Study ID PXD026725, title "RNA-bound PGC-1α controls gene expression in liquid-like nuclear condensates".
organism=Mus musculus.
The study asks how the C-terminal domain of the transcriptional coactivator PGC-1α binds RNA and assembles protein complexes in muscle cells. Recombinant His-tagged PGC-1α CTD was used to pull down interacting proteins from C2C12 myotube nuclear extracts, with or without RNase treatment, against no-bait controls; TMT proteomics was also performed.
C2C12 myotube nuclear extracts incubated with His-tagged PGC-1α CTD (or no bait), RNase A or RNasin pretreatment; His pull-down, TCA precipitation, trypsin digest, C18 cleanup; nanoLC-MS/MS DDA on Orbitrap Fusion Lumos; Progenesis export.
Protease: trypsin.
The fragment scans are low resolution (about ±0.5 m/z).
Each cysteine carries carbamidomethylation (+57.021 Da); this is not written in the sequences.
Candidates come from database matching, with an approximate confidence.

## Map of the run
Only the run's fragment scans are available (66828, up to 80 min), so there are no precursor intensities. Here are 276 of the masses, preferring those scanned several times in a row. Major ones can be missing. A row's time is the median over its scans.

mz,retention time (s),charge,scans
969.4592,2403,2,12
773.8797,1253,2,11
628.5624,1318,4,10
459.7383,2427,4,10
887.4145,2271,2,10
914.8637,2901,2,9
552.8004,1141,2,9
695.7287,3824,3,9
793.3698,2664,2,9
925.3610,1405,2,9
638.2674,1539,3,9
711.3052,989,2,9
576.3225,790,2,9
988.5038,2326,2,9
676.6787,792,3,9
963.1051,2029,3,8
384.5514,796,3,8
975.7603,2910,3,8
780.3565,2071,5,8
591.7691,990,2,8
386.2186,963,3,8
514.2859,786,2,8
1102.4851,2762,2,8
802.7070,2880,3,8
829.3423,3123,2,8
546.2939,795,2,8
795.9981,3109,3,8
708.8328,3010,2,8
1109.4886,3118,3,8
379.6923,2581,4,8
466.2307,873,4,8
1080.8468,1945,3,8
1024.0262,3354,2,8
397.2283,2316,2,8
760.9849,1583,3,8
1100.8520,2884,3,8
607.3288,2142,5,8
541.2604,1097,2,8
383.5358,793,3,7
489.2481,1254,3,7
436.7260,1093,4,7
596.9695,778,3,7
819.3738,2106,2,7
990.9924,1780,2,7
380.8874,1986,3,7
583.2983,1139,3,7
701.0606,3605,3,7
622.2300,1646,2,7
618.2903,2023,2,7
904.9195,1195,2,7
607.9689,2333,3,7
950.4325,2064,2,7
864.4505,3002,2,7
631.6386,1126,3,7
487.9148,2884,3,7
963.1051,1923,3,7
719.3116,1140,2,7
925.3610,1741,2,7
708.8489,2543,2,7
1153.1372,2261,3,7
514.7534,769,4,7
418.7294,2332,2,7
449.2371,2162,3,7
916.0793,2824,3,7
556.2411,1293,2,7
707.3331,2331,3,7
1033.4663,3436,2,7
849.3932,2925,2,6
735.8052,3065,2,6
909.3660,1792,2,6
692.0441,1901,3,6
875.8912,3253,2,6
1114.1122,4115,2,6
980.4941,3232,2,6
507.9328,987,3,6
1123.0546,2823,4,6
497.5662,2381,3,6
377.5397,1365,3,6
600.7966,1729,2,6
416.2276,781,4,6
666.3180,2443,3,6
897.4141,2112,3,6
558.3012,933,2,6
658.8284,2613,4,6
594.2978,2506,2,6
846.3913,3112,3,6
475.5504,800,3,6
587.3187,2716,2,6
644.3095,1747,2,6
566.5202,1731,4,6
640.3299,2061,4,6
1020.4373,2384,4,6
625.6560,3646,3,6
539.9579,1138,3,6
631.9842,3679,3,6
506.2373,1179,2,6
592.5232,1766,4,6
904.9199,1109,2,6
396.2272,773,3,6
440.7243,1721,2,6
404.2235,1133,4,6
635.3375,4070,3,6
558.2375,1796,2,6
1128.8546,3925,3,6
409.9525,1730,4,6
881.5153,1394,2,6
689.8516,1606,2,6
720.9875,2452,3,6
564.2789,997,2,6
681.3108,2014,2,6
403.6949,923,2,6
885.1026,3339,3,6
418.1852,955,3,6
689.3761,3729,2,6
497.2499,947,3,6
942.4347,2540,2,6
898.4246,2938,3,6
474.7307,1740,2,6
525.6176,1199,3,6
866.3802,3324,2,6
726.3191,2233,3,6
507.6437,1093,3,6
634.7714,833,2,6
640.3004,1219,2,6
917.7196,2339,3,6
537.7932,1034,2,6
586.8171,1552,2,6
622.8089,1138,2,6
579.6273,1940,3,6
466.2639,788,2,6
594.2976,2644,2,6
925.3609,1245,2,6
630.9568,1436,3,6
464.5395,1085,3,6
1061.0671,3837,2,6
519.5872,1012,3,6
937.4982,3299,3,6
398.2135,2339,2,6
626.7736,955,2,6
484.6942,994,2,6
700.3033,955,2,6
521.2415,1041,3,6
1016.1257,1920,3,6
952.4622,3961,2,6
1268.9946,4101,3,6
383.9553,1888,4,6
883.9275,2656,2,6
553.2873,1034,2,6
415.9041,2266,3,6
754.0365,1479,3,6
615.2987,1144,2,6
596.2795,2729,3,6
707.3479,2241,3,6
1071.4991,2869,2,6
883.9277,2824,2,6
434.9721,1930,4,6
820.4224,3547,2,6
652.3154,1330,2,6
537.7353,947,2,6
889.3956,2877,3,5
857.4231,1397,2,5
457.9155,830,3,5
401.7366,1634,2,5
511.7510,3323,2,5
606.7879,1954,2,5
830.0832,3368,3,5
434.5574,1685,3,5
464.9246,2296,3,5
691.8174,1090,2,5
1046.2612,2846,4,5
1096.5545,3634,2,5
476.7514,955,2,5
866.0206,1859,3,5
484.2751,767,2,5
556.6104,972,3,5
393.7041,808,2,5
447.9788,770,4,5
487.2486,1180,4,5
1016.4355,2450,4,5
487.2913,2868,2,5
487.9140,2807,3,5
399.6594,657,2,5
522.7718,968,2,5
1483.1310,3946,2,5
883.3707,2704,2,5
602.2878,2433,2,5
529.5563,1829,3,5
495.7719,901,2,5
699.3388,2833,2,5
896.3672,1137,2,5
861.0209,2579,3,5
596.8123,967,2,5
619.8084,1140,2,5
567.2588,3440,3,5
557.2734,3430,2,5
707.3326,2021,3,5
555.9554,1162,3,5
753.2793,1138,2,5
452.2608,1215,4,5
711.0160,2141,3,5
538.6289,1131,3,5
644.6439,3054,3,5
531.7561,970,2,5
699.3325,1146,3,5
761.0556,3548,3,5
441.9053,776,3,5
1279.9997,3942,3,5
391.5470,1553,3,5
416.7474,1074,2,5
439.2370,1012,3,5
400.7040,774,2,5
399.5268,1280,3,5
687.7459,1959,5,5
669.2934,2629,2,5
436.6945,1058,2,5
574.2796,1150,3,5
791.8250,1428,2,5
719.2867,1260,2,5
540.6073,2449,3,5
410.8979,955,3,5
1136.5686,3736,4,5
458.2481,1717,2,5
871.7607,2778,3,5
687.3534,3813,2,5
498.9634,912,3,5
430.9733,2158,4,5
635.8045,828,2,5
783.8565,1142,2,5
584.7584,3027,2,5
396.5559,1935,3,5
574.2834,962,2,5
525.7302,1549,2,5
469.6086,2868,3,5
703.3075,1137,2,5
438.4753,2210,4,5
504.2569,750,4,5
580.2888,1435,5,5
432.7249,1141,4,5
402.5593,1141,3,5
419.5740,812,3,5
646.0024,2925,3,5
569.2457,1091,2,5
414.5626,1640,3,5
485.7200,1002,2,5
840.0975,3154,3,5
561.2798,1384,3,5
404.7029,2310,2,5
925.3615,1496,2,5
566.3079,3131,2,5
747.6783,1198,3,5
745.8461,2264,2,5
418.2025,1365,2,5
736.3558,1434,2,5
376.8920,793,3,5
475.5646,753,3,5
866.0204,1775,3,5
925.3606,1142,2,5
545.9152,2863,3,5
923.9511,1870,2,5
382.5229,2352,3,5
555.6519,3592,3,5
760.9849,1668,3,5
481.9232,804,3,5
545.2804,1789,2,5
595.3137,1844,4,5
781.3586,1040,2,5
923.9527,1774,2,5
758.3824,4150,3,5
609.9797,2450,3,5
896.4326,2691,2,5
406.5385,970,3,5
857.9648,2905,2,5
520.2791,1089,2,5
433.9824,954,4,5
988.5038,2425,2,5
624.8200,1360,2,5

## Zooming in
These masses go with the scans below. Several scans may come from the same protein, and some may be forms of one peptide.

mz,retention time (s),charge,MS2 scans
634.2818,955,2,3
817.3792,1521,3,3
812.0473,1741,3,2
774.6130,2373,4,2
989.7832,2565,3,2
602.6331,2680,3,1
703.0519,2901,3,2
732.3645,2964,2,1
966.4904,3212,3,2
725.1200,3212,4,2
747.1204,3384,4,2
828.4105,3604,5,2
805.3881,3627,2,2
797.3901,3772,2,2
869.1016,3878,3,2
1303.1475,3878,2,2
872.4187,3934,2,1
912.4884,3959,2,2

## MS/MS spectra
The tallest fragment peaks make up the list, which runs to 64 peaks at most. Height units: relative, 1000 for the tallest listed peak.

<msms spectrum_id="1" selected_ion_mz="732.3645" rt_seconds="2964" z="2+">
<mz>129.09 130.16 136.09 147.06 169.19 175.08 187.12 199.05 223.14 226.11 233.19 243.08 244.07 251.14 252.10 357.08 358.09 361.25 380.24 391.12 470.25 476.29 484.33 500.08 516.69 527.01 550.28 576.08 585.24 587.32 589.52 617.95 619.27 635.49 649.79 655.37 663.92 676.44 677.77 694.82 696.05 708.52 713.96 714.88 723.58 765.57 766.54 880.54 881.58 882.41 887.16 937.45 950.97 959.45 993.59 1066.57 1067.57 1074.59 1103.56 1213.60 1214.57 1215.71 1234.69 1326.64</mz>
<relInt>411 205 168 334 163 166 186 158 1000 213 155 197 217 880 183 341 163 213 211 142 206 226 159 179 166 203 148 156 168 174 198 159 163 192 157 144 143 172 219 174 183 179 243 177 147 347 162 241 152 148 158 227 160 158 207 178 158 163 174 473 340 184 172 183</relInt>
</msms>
Interpretation: HLFETCSLDTLK, firm, 99%
Source protein: Xin actin-binding repeat-containing protein 1 (Xirp1, O70373)
Assignments: y1 at 147.06, y3 at 361.25, y4 at 476.29, y6 at 676.44, y8 at 937.45, y9 at 1066.57, y10 at 1213.60, y11 at 1326.64, y11^2 at 663.92, b2 at 251.14, b9 at 1103.56, y1-H2O at 129.09, b2-H2O at 233.19, b3-H2O at 380.24, a2 at 223.14, parent-H2O^2 at 723.58, y10 iso1 at 1214.57

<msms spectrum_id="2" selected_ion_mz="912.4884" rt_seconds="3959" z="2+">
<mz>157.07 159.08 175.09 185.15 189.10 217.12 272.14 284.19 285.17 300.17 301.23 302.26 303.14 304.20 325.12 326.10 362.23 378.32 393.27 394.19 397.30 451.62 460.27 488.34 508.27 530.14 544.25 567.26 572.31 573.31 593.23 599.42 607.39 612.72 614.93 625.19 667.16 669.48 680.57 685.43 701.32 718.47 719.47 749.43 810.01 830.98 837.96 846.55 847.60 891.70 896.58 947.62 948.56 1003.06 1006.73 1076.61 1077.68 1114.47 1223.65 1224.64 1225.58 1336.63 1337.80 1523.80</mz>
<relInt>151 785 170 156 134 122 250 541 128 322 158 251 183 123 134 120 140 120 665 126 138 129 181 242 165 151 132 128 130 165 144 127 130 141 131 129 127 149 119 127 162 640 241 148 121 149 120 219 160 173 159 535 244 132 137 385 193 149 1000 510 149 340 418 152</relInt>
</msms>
Interpretation: STLWLFETKPLDAFR, firm, 99%
Source protein: Xin actin-binding repeat-containing protein 1 (Xirp1, O70373)
Assignments: y1 at 175.09, y3 at 393.27, y4 at 508.27, y6 at 718.47, y7 at 846.55, y8 at 947.62, y9 at 1076.61, y10 at 1223.65, y11 at 1336.63, b2 at 189.10, b3 at 302.26, b4 at 488.34, y1-H2O at 157.07, y6-NH3 at 701.32, b3-H2O at 284.19, a4 at 460.27, a5 at 573.31, imm. W at 159.08, y3 iso1 at 394.19, y6 iso1 at 719.47, y8 iso1 at 948.56, y9 iso1 at 1077.68, y10 iso1 at 1224.64

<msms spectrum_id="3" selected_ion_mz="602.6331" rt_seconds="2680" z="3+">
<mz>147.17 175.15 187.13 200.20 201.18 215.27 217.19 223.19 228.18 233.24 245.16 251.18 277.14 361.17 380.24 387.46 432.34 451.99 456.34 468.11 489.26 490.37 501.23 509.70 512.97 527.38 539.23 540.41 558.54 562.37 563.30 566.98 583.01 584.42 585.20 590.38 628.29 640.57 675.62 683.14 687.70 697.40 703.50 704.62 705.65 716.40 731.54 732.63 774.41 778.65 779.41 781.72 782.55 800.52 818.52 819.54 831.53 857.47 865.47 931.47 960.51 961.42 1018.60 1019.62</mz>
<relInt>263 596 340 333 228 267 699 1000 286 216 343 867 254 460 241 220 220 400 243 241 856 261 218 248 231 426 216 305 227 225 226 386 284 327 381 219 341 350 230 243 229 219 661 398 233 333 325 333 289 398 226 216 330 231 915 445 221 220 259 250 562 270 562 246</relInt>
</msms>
Against scan 1, the neutral mass is about 342.16 Da heavier. Recurring here: that scan's b2. Moved by the same mass: scan 1's y1 to 489.26 (y4 here), y3 to 703.50 (y6 here), y4 to 818.52 (y7 here), y6 to 1018.60 (y9 here).
Interpretation: HLFETCSLDTLKGER, firm, 99%
Source protein: Xin actin-binding repeat-containing protein 1 (Xirp1, O70373)
Assignments: y1 at 175.15, y3 at 361.17, y4 at 489.26, y4^2 at 245.16, y6 at 703.50, y7 at 818.52, y8 at 931.47, y9 at 1018.60, y9^2 at 509.70, y11^2 at 640.57, y13^2 at 778.65, b2 at 251.18, b4 at 527.38, b5 at 628.29, b2-H2O at 233.24, b3-H2O at 380.24, a2 at 223.19, y4 iso1 at 490.37, y6 iso1 at 704.62, y7 iso1 at 819.54, y9 iso1 at 1019.62

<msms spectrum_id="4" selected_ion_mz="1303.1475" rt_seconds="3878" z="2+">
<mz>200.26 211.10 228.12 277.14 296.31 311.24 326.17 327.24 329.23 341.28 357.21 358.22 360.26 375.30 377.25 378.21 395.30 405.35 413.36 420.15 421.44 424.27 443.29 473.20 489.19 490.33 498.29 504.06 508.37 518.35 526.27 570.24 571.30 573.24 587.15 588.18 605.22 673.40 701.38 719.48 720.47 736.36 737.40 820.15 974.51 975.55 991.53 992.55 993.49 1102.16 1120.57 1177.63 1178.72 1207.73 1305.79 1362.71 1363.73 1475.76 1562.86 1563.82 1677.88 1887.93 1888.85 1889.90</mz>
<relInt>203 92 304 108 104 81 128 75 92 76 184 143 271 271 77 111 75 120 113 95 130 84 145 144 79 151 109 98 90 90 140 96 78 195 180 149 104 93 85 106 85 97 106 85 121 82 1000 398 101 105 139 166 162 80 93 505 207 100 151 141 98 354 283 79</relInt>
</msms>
Interpretation: NLFETLPLDSIGQGEPSAYGNINR, firm, 99%
Source protein: Xin actin-binding repeat-containing protein 1 (Xirp1, O70373)
Assignments: y5 at 573.24, y6 at 736.36, y9 at 991.53, y10 at 1120.57, y11 at 1177.63, y12 at 1305.79, y13 at 1362.71, y14 at 1475.76, y15 at 1562.86, y16 at 1677.88, y18 at 1887.93, b2 at 228.12, b3 at 375.30, b5 at 605.22, y4-H2O at 498.29, y9-NH3 at 974.51, b2-NH3 at 211.10, b3-H2O at 357.21, b6-NH3 at 701.38, a2 at 200.26, y9-NH3 iso1 at 975.55, y9 iso1 at 992.55, y13 iso1 at 1363.73, y15 iso1 at 1563.82, y18 iso1 at 1888.85

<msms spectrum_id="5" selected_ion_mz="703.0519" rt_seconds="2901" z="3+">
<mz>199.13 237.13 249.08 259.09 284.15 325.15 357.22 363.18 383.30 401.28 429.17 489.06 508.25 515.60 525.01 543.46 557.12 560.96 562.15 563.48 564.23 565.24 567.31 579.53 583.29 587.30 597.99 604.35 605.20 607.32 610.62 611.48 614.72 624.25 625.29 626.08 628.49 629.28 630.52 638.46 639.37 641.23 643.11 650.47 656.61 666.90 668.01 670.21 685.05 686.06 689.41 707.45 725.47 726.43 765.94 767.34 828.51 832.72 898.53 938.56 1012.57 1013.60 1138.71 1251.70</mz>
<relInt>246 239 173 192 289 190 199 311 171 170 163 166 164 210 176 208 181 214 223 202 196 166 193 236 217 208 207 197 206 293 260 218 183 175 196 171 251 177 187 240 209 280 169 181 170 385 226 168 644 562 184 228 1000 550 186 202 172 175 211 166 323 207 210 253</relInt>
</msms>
Interpretation: KEVPETTINLGSIPTGSVHK, good, 90%
Source protein: Xin actin-binding repeat-containing protein 1 (Xirp1, O70373)
Assignments: y2 at 284.15, y3 at 383.30, y6 at 628.49, y7 at 725.47, y7^2 at 363.18, b3 at 357.22, b5 at 583.29, b8 at 898.53, b9 at 1012.57, b10^2 at 563.48, y7-H2O at 707.45, b12-H2O at 1251.70, y7 iso1 at 726.43, b9 iso1 at 1013.60

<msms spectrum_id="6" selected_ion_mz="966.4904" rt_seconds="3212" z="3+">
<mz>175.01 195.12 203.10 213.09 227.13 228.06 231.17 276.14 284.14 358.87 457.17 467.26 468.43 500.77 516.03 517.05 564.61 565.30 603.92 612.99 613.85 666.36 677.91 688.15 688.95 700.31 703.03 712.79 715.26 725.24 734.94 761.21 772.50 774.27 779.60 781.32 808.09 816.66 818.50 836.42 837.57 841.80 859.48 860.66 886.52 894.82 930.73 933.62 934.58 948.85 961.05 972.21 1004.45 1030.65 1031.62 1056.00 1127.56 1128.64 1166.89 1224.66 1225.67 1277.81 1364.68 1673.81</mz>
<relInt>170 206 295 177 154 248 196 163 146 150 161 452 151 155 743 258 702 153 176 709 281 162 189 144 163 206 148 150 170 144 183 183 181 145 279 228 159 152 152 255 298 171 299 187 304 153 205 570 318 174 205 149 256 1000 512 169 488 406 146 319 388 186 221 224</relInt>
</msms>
Interpretation: TEEDLSLPHPSAPEGLPPPPPKETFSK, good, 90%
Source protein: Xin actin-binding repeat-containing protein 1 (Xirp1, O70373)
Assignments: y7 at 836.42, y8 at 933.62, y8^2 at 467.26, y9 at 1030.65, y9^2 at 516.03, y10 at 1127.56, y11 at 1224.66, y11^2 at 612.99, y20^2 at 1056.00, b2 at 231.17, b11^2 at 603.92, b13^2 at 688.15, b15^2 at 781.32, b16 at 1673.81, y7-H2O at 818.50, y13-H2O^2 at 688.95, b2-H2O at 213.09, b4-H2O at 457.17, b9-H2O at 1004.45, a2 at 203.10, y16^3 or y10^2 at 564.61, b16^2 or y16-H2O^2 at 837.57, y10 iso1 at 1128.64

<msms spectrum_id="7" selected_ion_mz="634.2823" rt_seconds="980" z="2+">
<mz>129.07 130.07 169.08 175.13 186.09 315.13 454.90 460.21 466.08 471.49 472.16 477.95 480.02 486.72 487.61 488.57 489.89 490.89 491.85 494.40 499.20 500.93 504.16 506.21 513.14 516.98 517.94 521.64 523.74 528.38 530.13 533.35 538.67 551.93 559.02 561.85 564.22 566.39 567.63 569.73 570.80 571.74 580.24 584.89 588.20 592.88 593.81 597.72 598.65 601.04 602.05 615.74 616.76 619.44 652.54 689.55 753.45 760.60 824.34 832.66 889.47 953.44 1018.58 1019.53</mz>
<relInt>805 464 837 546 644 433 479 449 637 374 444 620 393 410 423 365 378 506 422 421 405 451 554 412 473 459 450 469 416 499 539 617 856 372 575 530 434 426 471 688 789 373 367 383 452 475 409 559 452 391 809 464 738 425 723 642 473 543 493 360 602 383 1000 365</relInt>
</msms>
Interpretation: GQEEATQTTM(ox)R, firm, 99%
Source protein: Xin actin-binding repeat-containing protein 1 (Xirp1, O70373)
Assignments: y1 at 175.13, y5 at 652.54, y6 at 753.45, y7 at 824.34, y8 at 953.44, b2 at 186.09, b3 at 315.13

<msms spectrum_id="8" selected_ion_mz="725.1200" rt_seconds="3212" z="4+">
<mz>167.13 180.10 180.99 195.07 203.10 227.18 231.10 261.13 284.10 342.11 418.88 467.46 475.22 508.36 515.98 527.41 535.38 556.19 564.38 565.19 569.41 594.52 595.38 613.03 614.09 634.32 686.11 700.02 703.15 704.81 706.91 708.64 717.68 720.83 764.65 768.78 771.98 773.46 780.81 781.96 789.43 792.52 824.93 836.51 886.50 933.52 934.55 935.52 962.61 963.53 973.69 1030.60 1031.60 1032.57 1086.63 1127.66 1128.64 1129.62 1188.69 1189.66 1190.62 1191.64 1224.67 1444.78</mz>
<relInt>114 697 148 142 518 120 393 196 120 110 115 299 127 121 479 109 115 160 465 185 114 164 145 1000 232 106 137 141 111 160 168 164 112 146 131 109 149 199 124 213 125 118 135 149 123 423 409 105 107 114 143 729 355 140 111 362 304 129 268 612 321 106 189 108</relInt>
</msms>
Same neutral mass as scan 6, in a different charge state and at about the same time. The peaks in common include scan 6's y7, y8, y8^2, y9, y9^2, y10, y11 and y11^2.
Interpretation: TEEDLSLPHPSAPEGLPPPPPKETFSK, good, 90%
Source protein: Xin actin-binding repeat-containing protein 1 (Xirp1, O70373)
Assignments: y7 at 836.51, y7^2 at 418.88, y8 at 933.52, y8^2 at 467.46, y9 at 1030.60, y9^2 at 515.98, y10 at 1127.66, y10^2 at 564.38, y11 at 1224.67, y11^2 at 613.03, b2 at 231.10, b4 at 475.22, b15^2 at 780.81, b3-H2O at 342.11, b15-H2O^2 at 771.98, a2 at 203.10, parent-H2O^4 at 720.83, y10 iso1 at 1128.64

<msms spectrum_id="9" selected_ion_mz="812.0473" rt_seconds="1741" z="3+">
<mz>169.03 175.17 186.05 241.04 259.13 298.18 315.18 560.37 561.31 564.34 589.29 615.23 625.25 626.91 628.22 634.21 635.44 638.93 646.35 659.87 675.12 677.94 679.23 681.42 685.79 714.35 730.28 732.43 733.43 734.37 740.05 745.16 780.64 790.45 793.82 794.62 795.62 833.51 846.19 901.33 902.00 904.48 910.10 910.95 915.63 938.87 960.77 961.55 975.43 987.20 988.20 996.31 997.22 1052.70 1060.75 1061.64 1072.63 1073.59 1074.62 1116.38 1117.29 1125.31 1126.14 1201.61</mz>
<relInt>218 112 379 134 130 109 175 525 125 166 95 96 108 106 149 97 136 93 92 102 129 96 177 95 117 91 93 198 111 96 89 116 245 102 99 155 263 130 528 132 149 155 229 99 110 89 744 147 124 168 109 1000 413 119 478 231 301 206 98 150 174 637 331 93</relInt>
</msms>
Relative to scan 7, this peptide measures about 1166.57 Da heavier. The peaks in common include scan 7's b2, b3 and y1.
Interpretation: GQEEATQTTMREPAATGDVQGTR, firm, 99%
Source protein: Xin actin-binding repeat-containing protein 1 (Xirp1, O70373)
Assignments: y1 at 175.17, y5 at 560.37, y7 at 732.43, y8 at 833.51, y9 at 904.48, y10 at 975.43, y11 at 1072.63, y12 at 1201.61, y14^2 at 745.16, y15^2 at 795.62, y16^2 at 846.19, y17^2 at 910.10, y18^2 at 960.77, y19^2 at 996.31, y20^2 at 1060.75, y21^2 at 1125.31, b2 at 186.05, b3 at 315.18, b13^2 at 730.28, b3-NH3 at 298.18, y5 iso1 at 561.31, y7 iso1 at 733.43, y11 iso1 at 1073.59

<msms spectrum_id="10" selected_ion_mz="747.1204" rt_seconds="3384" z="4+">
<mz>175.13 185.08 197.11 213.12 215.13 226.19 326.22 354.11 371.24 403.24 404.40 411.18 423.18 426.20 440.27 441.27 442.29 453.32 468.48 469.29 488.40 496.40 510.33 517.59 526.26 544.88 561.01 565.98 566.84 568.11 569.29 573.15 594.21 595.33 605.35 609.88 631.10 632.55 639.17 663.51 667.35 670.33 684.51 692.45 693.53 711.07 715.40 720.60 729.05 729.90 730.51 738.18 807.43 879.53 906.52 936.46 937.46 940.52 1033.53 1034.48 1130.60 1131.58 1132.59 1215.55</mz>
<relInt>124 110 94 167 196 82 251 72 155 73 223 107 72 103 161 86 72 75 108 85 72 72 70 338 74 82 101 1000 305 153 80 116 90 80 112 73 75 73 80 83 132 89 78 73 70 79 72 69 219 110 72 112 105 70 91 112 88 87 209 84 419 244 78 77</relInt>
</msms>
Interpretation: EIEVDEKDFQPSPDLIPPGPDVQHQR, good, 90%
Source protein: Xin actin-binding repeat-containing protein 1 (Xirp1, O70373)
Assignments: y1 at 175.13, y3 at 440.27, y5 at 667.35, y7 at 879.53, y8 at 936.46, y9 at 1033.53, y10 at 1130.60, y10^2 at 565.98, b6 at 715.40, y3-NH3 at 423.18, b3-H2O at 354.11, b4-H2O at 453.32, b10-H2O at 1215.55, a2 at 215.13, y9^2 or y14-H2O^3 at 517.59, y9 iso1 at 1034.48, y10 iso1 at 1131.58

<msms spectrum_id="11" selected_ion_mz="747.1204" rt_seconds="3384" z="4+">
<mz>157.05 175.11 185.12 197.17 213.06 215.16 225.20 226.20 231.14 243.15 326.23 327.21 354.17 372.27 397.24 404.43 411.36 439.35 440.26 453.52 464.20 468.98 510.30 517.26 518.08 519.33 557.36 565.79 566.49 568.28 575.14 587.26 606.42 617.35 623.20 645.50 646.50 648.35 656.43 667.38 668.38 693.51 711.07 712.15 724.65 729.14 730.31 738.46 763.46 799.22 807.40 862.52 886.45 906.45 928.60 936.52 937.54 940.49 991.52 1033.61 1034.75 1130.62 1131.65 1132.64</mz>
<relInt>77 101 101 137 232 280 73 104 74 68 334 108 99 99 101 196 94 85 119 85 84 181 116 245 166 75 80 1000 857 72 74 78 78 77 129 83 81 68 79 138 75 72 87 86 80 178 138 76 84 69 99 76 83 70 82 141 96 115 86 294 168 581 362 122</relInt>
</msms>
Same precursor as scan 10 and at about the same time. Shared peaks include that scan's y1, y3, y5, y8, y9, y10 and y10^2.
Interpretation: EIEVDEKDFQPSPDLIPPGPDVQHQR, good, 90%
Source protein: Xin actin-binding repeat-containing protein 1 (Xirp1, O70373)
Assignments: y1 at 175.11, y3 at 440.26, y5 at 667.38, y8 at 936.52, y8^2 at 468.98, y9 at 1033.61, y9^2 at 517.26, y10 at 1130.62, y10^2 at 565.79, b2 at 243.15, b3 at 372.27, b10^2 at 617.35, b16^2 at 928.60, y7-NH3 at 862.52, b2-H2O at 225.20, b3-H2O at 354.17, b8-H2O at 940.49, a2 at 215.16, y5 iso1 at 668.38, y8 iso1 at 937.54, y9 iso1 at 1034.75, y10 iso1 at 1131.65

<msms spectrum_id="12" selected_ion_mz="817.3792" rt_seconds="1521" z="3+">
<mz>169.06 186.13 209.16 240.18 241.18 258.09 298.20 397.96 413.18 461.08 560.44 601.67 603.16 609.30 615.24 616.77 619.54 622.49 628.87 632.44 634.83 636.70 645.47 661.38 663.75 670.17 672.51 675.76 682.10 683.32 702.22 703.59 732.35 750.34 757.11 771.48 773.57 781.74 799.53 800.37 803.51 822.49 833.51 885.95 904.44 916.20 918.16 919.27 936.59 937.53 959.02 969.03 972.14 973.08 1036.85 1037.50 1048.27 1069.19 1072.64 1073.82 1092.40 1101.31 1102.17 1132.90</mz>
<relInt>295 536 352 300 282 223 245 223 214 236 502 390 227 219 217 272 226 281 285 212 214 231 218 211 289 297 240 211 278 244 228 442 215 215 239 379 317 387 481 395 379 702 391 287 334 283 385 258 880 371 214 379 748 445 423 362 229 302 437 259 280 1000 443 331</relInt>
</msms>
Compared with scan 9, this peptide measures about 16.00 Da heavier. Recurring here: that scan's b2, y5, y7, y8, y9 and y11. Shifted by that mass, divided by the ion's charge: that scan's y15^2 to 803.51, y17^2 to 918.16, y21^2 to 1132.90.
Interpretation: GQEEATQTTM(ox)REPAATGDVQGTR, firm, 99%
Source protein: Xin actin-binding repeat-containing protein 1 (Xirp1, O70373)
Assignments: y5 at 560.44, y7 at 732.35, y8 at 833.51, y9 at 904.44, y11 at 1072.64, y12^2 at 601.67, y15^2 at 803.51, y17^2 at 918.16, y21^2 at 1132.90, b2 at 186.13, b2-NH3 at 169.06, b3-NH3 at 298.20, y11 iso1 at 1073.82

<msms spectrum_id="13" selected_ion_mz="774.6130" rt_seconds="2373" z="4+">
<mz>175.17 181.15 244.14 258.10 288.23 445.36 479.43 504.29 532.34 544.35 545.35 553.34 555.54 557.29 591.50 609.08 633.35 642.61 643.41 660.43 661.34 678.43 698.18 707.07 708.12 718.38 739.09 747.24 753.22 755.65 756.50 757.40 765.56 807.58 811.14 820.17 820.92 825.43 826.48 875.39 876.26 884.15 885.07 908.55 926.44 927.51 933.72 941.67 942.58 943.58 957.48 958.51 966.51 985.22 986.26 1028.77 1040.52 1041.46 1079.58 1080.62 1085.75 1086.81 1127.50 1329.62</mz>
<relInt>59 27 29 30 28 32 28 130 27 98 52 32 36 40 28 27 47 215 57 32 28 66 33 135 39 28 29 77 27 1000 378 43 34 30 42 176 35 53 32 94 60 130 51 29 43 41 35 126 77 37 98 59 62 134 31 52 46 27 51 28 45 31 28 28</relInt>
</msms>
Interpretation: KFEEGSFTNSSDQEPEGLRPSGGDVQAAR, firm, 99%
Source protein: Xin actin-binding repeat-containing protein 1 (Xirp1, O70373)
Assignments: y1 at 175.17, y4 at 445.36, y5 at 544.35, y10 at 957.48, y10^2 at 479.43, y11^2 at 557.29, y13^2 at 642.61, y14^2 at 707.07, y15^2 at 755.65, y15^3 at 504.29, y16^2 at 820.17, y17^2 at 884.15, y18^2 at 941.67, y19^2 at 985.22, y20^2 at 1028.77, y21^2 at 1085.75, b6 at 678.43, b7 at 825.43, b8 at 926.44, b9 at 1040.52, b10 at 1127.50, b12 at 1329.62, b6-H2O at 660.43, b8-H2O at 908.55, y17-NH3^2 or y17-H2O^2 at 875.39, b7 iso1 at 826.48, y10 iso1 at 958.51, b9 iso1 at 1041.46

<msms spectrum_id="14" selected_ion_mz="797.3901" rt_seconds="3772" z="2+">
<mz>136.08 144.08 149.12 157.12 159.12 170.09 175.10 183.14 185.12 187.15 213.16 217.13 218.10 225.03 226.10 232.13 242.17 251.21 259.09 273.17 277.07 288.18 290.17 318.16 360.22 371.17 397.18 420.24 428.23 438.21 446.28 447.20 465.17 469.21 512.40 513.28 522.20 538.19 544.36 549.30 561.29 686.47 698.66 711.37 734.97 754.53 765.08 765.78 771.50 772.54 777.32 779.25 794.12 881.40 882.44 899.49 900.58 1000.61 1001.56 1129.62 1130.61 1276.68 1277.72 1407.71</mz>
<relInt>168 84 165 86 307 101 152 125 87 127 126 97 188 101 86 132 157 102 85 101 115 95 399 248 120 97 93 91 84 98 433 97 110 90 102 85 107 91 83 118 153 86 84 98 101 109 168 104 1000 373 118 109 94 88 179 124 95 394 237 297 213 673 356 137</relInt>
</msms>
Interpretation: WMFETQPLDTLGR, firm, 99%
Source protein: Xin actin-binding repeat-containing protein 1 (Xirp1, O70373)
Assignments: y1 at 175.10, y2 at 232.13, y4 at 446.28, y5 at 561.29, y7 at 771.50, y8 at 899.49, y9 at 1000.61, y10 at 1129.62, y11 at 1276.68, y12 at 1407.71, b2 at 318.16, b3 at 465.17, y1-H2O at 157.12, y4-H2O at 428.23, y8-NH3 at 882.44, a2 at 290.17, y7 iso1 at 772.54, y9 iso1 at 1001.56, y10 iso1 at 1130.61, y11 iso1 at 1277.72

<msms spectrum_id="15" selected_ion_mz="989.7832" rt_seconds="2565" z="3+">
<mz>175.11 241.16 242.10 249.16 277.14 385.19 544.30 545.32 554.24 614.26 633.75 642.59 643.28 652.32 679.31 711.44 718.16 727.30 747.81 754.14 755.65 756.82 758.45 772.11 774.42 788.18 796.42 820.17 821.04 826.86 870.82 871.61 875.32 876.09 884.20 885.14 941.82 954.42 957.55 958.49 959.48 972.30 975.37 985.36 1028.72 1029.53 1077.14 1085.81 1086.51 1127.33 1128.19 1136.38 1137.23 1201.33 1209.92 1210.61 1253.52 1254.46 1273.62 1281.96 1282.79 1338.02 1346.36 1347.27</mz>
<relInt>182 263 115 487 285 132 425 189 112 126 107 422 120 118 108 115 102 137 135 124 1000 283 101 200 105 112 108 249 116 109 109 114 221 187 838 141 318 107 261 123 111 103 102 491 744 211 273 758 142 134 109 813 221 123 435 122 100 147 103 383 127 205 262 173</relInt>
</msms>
Relative to scan 13, the neutral mass is about 128.10 Da lighter. Recurring here: scan 13's y13^2, y15^2, y16^2, y17^2, y18^2, y19^2, y20^2 and y21^2. Shifted by that mass: scan 13's b12 to 1201.33 (b11 here).
Interpretation: FEEGSFTNSSDQEPEGLRPSGGDVQAAR, firm, 99%
Source protein: Xin actin-binding repeat-containing protein 1 (Xirp1, O70373)
Assignments: y1 at 175.11, y5 at 544.30, y10 at 957.55, y13^2 at 642.59, y15^2 at 755.65, y16^2 at 820.17, y17^2 at 884.20, y18^2 at 941.82, y19^2 at 985.36, y20^2 at 1028.72, y21^2 at 1085.81, y22^2 at 1136.38, y23^2 at 1209.92, y25^2 at 1281.96, y26^2 at 1346.36, b2 at 277.14, b10 at 1086.51, b11 at 1201.33, b16^2 at 871.61, b6-H2O at 679.31, a2 at 249.16, y5 iso1 at 545.32, y10 iso1 at 958.49

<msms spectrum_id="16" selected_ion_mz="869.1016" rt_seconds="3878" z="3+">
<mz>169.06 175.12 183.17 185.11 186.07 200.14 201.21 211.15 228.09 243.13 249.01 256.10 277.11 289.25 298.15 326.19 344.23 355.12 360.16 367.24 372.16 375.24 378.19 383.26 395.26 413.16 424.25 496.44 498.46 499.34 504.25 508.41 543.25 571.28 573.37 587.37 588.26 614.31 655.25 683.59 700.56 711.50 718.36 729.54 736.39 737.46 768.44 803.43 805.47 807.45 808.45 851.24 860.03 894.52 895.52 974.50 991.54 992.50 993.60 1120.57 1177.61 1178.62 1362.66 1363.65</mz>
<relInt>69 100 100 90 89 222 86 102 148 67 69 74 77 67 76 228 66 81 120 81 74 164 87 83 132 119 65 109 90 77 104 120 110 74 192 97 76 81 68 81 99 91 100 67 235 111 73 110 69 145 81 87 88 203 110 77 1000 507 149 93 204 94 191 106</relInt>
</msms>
The same neutral mass as scan 4, at another charge and at about the same time. Recurring here: scan 4's b2, b3, y5, y6, y9, y10, y11 and y13.
Interpretation: NLFETLPLDSIGQGEPSAYGNINR, firm, 99%
Source protein: Xin actin-binding repeat-containing protein 1 (Xirp1, O70373)
Assignments: y1 at 175.12, y2 at 289.25, y5 at 573.37, y6 at 736.39, y7 at 807.45, y8 at 894.52, y9 at 991.54, y9^2 at 496.44, y10 at 1120.57, y11 at 1177.61, y13 at 1362.66, b2 at 228.09, b3 at 375.24, b4 at 504.25, b6 at 718.36, y9-NH3 at 974.50, y14-H2O^2 at 729.54, b2-NH3 at 211.15, b5-H2O at 587.37, a2 at 200.14, y6 iso1 at 737.46, y7 iso1 at 808.45, y8 iso1 at 895.52, y9 iso1 at 992.50, y11 iso1 at 1178.62, y13 iso1 at 1363.65

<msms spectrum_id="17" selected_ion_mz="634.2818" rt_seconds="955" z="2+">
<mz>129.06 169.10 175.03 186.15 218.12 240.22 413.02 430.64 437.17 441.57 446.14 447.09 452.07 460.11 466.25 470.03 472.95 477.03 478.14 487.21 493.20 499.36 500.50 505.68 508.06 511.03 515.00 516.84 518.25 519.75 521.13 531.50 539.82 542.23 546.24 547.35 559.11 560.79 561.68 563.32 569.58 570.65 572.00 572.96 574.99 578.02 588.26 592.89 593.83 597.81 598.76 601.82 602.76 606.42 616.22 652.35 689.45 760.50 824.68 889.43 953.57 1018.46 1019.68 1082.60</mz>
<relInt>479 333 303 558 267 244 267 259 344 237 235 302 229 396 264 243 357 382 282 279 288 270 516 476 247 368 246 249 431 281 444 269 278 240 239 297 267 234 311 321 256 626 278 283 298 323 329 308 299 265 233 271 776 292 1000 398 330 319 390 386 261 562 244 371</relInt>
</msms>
Same precursor as scan 7 and at about the same time. Recurring here: that scan's b2, y1, y5, y7 and y8.
Interpretation: GQEEATQTTM(ox)R, good, 95%
Source protein: Xin actin-binding repeat-containing protein 1 (Xirp1, O70373)
Assignments: y1 at 175.03, y5 at 652.35, y7 at 824.68, y7^2 at 413.02, y8 at 953.57, y9 at 1082.60, b2 at 186.15, b6 at 616.22, b2-NH3 at 169.10

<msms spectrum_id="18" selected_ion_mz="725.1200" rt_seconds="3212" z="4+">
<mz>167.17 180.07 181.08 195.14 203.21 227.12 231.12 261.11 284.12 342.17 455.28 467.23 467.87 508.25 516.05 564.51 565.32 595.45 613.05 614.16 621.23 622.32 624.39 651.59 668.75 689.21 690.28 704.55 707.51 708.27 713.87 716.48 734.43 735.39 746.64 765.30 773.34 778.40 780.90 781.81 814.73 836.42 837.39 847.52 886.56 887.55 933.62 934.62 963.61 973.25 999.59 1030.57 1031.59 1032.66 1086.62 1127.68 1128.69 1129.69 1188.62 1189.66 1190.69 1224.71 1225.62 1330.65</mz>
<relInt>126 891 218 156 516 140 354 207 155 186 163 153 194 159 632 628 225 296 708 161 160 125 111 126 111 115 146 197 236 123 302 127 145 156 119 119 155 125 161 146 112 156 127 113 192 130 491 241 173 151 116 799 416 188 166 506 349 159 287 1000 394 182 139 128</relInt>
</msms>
The same precursor as scan 8 and at about the same time. Shared peaks include that scan's y7, y8, y9, y9^2, y10, y10^2, y11 and y11^2.
Interpretation: TEEDLSLPHPSAPEGLPPPPPKETFSK, good, 90%
Source protein: Xin actin-binding repeat-containing protein 1 (Xirp1, O70373)
Assignments: y7 at 836.42, y8 at 933.62, y9 at 1030.57, y9^2 at 516.05, y10 at 1127.68, y10^2 at 564.51, y11 at 1224.71, y11^2 at 613.05, b2 at 231.12, b15^2 at 780.90, b3-H2O at 342.17, b11-H2O at 1188.62, a2 at 203.21, y10 iso1 at 1128.69, y11 iso1 at 1225.62

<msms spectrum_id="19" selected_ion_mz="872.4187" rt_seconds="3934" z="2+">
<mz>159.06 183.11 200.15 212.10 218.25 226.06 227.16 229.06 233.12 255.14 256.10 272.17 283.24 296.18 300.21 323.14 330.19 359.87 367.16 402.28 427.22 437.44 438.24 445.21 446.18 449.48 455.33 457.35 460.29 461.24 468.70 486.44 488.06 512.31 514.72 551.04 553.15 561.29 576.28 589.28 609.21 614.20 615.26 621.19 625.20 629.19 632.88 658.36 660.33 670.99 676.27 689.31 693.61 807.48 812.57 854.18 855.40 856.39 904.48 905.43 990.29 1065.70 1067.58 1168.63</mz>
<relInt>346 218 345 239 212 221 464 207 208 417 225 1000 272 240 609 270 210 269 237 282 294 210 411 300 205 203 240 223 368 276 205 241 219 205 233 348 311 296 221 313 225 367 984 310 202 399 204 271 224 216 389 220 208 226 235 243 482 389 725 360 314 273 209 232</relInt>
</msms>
Interpretation: WLFETYPMSELAEK, firm, 98%
Source protein: Xin actin-binding repeat-containing protein 1 (Xirp1, O70373)
Assignments: y4 at 460.29, y5 at 589.28, y6 at 676.27, y7 at 807.48, y8 at 904.48, y9 at 1067.58, y10 at 1168.63, b2 at 300.21, b4 at 576.28, y3-NH3 at 330.19, y6-H2O at 658.36, a2 at 272.17, y8 iso1 at 905.43

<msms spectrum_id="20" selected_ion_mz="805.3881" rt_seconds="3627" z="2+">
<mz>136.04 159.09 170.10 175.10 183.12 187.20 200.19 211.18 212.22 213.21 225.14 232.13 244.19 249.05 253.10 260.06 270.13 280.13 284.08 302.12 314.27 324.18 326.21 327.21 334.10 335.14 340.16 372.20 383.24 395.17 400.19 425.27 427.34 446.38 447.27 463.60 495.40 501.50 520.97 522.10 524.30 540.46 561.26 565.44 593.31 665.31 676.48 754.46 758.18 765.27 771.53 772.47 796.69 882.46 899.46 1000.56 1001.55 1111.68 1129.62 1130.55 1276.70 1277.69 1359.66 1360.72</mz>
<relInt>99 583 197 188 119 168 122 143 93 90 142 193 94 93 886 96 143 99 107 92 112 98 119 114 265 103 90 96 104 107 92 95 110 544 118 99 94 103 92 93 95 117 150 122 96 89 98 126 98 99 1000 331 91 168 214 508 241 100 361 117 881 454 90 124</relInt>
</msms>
Relative to scan 14, the neutral mass is about 16.00 Da heavier. Recurring here: that scan's y2, y4, y5, y7, y8, y9, y10 and y11. Moved by the same mass: that scan's b2 to 334.10.
Interpretation: WM(ox)FETQPLDTLGR, firm, 99%
Source protein: Xin actin-binding repeat-containing protein 1 (Xirp1, O70373)
Assignments: y1 at 175.10, y2 at 232.13, y4 at 446.38, y5 at 561.26, y7 at 771.53, y8 at 899.46, y9 at 1000.56, y10 at 1129.62, y10^2 at 565.44, y11 at 1276.70, b2 at 334.10, y7-NH3 at 754.46, y8-NH3 at 882.46, b11-H2O at 1360.72, y4 iso1 at 447.27, y7 iso1 at 772.47, y9 iso1 at 1001.55, y10 iso1 at 1130.55, y11 iso1 at 1277.69

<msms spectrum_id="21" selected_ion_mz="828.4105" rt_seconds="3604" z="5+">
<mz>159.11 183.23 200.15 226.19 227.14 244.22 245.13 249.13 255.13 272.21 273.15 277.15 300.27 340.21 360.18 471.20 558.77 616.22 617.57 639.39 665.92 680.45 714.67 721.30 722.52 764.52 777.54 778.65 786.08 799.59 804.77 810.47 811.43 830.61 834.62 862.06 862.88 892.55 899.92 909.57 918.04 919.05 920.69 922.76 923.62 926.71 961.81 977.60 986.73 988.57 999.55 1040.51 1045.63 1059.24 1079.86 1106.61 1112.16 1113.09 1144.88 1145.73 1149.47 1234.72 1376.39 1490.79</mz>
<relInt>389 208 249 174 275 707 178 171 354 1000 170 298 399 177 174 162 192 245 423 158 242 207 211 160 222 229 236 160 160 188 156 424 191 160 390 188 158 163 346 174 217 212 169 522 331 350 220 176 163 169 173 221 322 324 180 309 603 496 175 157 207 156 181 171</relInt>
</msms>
Interpretation: WLFETQPLEMIHQQEQQKPEEEEGKGPGGPPPELPK, good, 90%
Source protein: Xin actin-binding repeat-containing protein 1 (Xirp1, O70373)
Assignments: y2 at 244.22, y6 at 680.45, y7 at 777.54, y8 at 834.62, y10 at 988.57, y11 at 1045.63, y13^2 at 616.22, y18^2 at 922.76, y19^2 at 986.73, y29^3 at 1079.86, y30^3 at 1112.16, b2 at 300.27, y2-H2O at 226.19, y2-NH3 at 227.14, y19-H2O^2 at 977.60, a2 at 272.21, imm. W at 159.11

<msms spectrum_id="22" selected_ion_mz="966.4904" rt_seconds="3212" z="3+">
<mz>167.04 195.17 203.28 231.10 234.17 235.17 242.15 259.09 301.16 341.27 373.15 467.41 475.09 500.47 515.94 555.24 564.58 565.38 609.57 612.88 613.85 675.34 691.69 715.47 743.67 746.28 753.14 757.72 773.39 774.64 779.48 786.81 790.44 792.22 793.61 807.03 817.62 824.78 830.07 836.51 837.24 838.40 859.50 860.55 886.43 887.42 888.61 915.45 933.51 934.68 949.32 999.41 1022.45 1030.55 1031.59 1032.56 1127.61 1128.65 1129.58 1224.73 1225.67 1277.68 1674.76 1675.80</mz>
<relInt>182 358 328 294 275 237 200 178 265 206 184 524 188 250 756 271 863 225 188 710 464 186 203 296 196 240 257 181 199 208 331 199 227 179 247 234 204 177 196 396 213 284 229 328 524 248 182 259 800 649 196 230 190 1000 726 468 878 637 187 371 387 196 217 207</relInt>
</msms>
The same precursor as scan 6 and at about the same time. Shared peaks include scan 6's y7, y8, y8^2, y9, y9^2, y10, y11 and y11^2.
Interpretation: TEEDLSLPHPSAPEGLPPPPPKETFSK, good, 90%
Source protein: Xin actin-binding repeat-containing protein 1 (Xirp1, O70373)
Assignments: y2 at 234.17, y7 at 836.51, y8 at 933.51, y8^2 at 467.41, y9 at 1030.55, y9^2 at 515.94, y10 at 1127.61, y11 at 1224.73, y11^2 at 612.88, b2 at 231.10, b4 at 475.09, b6 at 675.34, b9 at 1022.45, b12 at 1277.68, b17^2 at 886.43, y8-H2O at 915.45, y10^2 or y16^3 at 564.58, y10 iso1 at 1128.65

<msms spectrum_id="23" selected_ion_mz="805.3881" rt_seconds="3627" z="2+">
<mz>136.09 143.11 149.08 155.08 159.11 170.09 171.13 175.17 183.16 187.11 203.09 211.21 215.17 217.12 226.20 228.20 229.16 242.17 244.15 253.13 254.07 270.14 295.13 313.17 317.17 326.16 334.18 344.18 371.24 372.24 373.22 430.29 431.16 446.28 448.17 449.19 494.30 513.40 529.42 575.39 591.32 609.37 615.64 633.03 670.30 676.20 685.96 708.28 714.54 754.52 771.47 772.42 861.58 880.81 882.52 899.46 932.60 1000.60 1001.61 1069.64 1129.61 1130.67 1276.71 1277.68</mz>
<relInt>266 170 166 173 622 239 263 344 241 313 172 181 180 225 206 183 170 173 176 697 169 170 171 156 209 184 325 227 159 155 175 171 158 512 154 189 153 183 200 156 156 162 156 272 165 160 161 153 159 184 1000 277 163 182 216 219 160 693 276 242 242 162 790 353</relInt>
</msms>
Same precursor as scan 20 and at about the same time. The peaks in common include that scan's b2, y1, y4, y7, y8, y9, y10 and y11.
Interpretation: WM(ox)FETQPLDTLGR, firm, 99%
Source protein: Xin actin-binding repeat-containing protein 1 (Xirp1, O70373)
Assignments: y1 at 175.17, y4 at 446.28, y7 at 771.47, y8 at 899.46, y9 at 1000.60, y10 at 1129.61, y11 at 1276.71, b2 at 334.18, y2-NH3 at 215.17, y8-NH3 at 882.52, y7 iso1 at 772.42, y9 iso1 at 1001.61, y10 iso1 at 1130.67, y11 iso1 at 1277.68

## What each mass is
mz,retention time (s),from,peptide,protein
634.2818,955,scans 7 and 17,GQEEATQTTM(ox)R,Xirp1
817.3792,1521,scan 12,GQEEATQTTM(ox)REPAATGDVQGTR,Xirp1
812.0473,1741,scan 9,GQEEATQTTMREPAATGDVQGTR,Xirp1
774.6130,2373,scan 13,KFEEGSFTNSSDQEPEGLRPSGGDVQAAR,Xirp1
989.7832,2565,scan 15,FEEGSFTNSSDQEPEGLRPSGGDVQAAR,Xirp1
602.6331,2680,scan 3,HLFETCSLDTLKGER,Xirp1
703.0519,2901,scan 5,KEVPETTINLGSIPTGSVHK,Xirp1
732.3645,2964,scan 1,HLFETCSLDTLK,Xirp1
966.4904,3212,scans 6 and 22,TEEDLSLPHPSAPEGLPPPPPKETFSK,Xirp1
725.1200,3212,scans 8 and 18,TEEDLSLPHPSAPEGLPPPPPKETFSK,Xirp1
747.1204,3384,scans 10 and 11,EIEVDEKDFQPSPDLIPPGPDVQHQR,Xirp1
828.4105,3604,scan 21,WLFETQPLEMIHQQEQQKPEEEEGKGPGGPPPELPK,Xirp1
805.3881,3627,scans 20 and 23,WM(ox)FETQPLDTLGR,Xirp1
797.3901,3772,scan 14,WMFETQPLDTLGR,Xirp1
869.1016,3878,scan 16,NLFETLPLDSIGQGEPSAYGNINR,Xirp1
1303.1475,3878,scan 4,NLFETLPLDSIGQGEPSAYGNINR,Xirp1
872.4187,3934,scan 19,WLFETYPMSELAEK,Xirp1
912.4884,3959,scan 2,STLWLFETKPLDAFR,Xirp1

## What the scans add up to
- Scans 1, 2, 3, 4, 5, 6, 7, 8, 9, 10, 11, 12, 13, 14, 15, 16, 17, 18, 19, 20, 21, 22 and 23: 14 peptides of Xin actin-binding repeat-containing protein 1 (Xirp1, O70373). These scans cover residues 18-44, 129-157, 170-192, 321-361, 380-394, 447-470, 518-530, 556-591, 600-613 and 712-731 of its 1129 residues.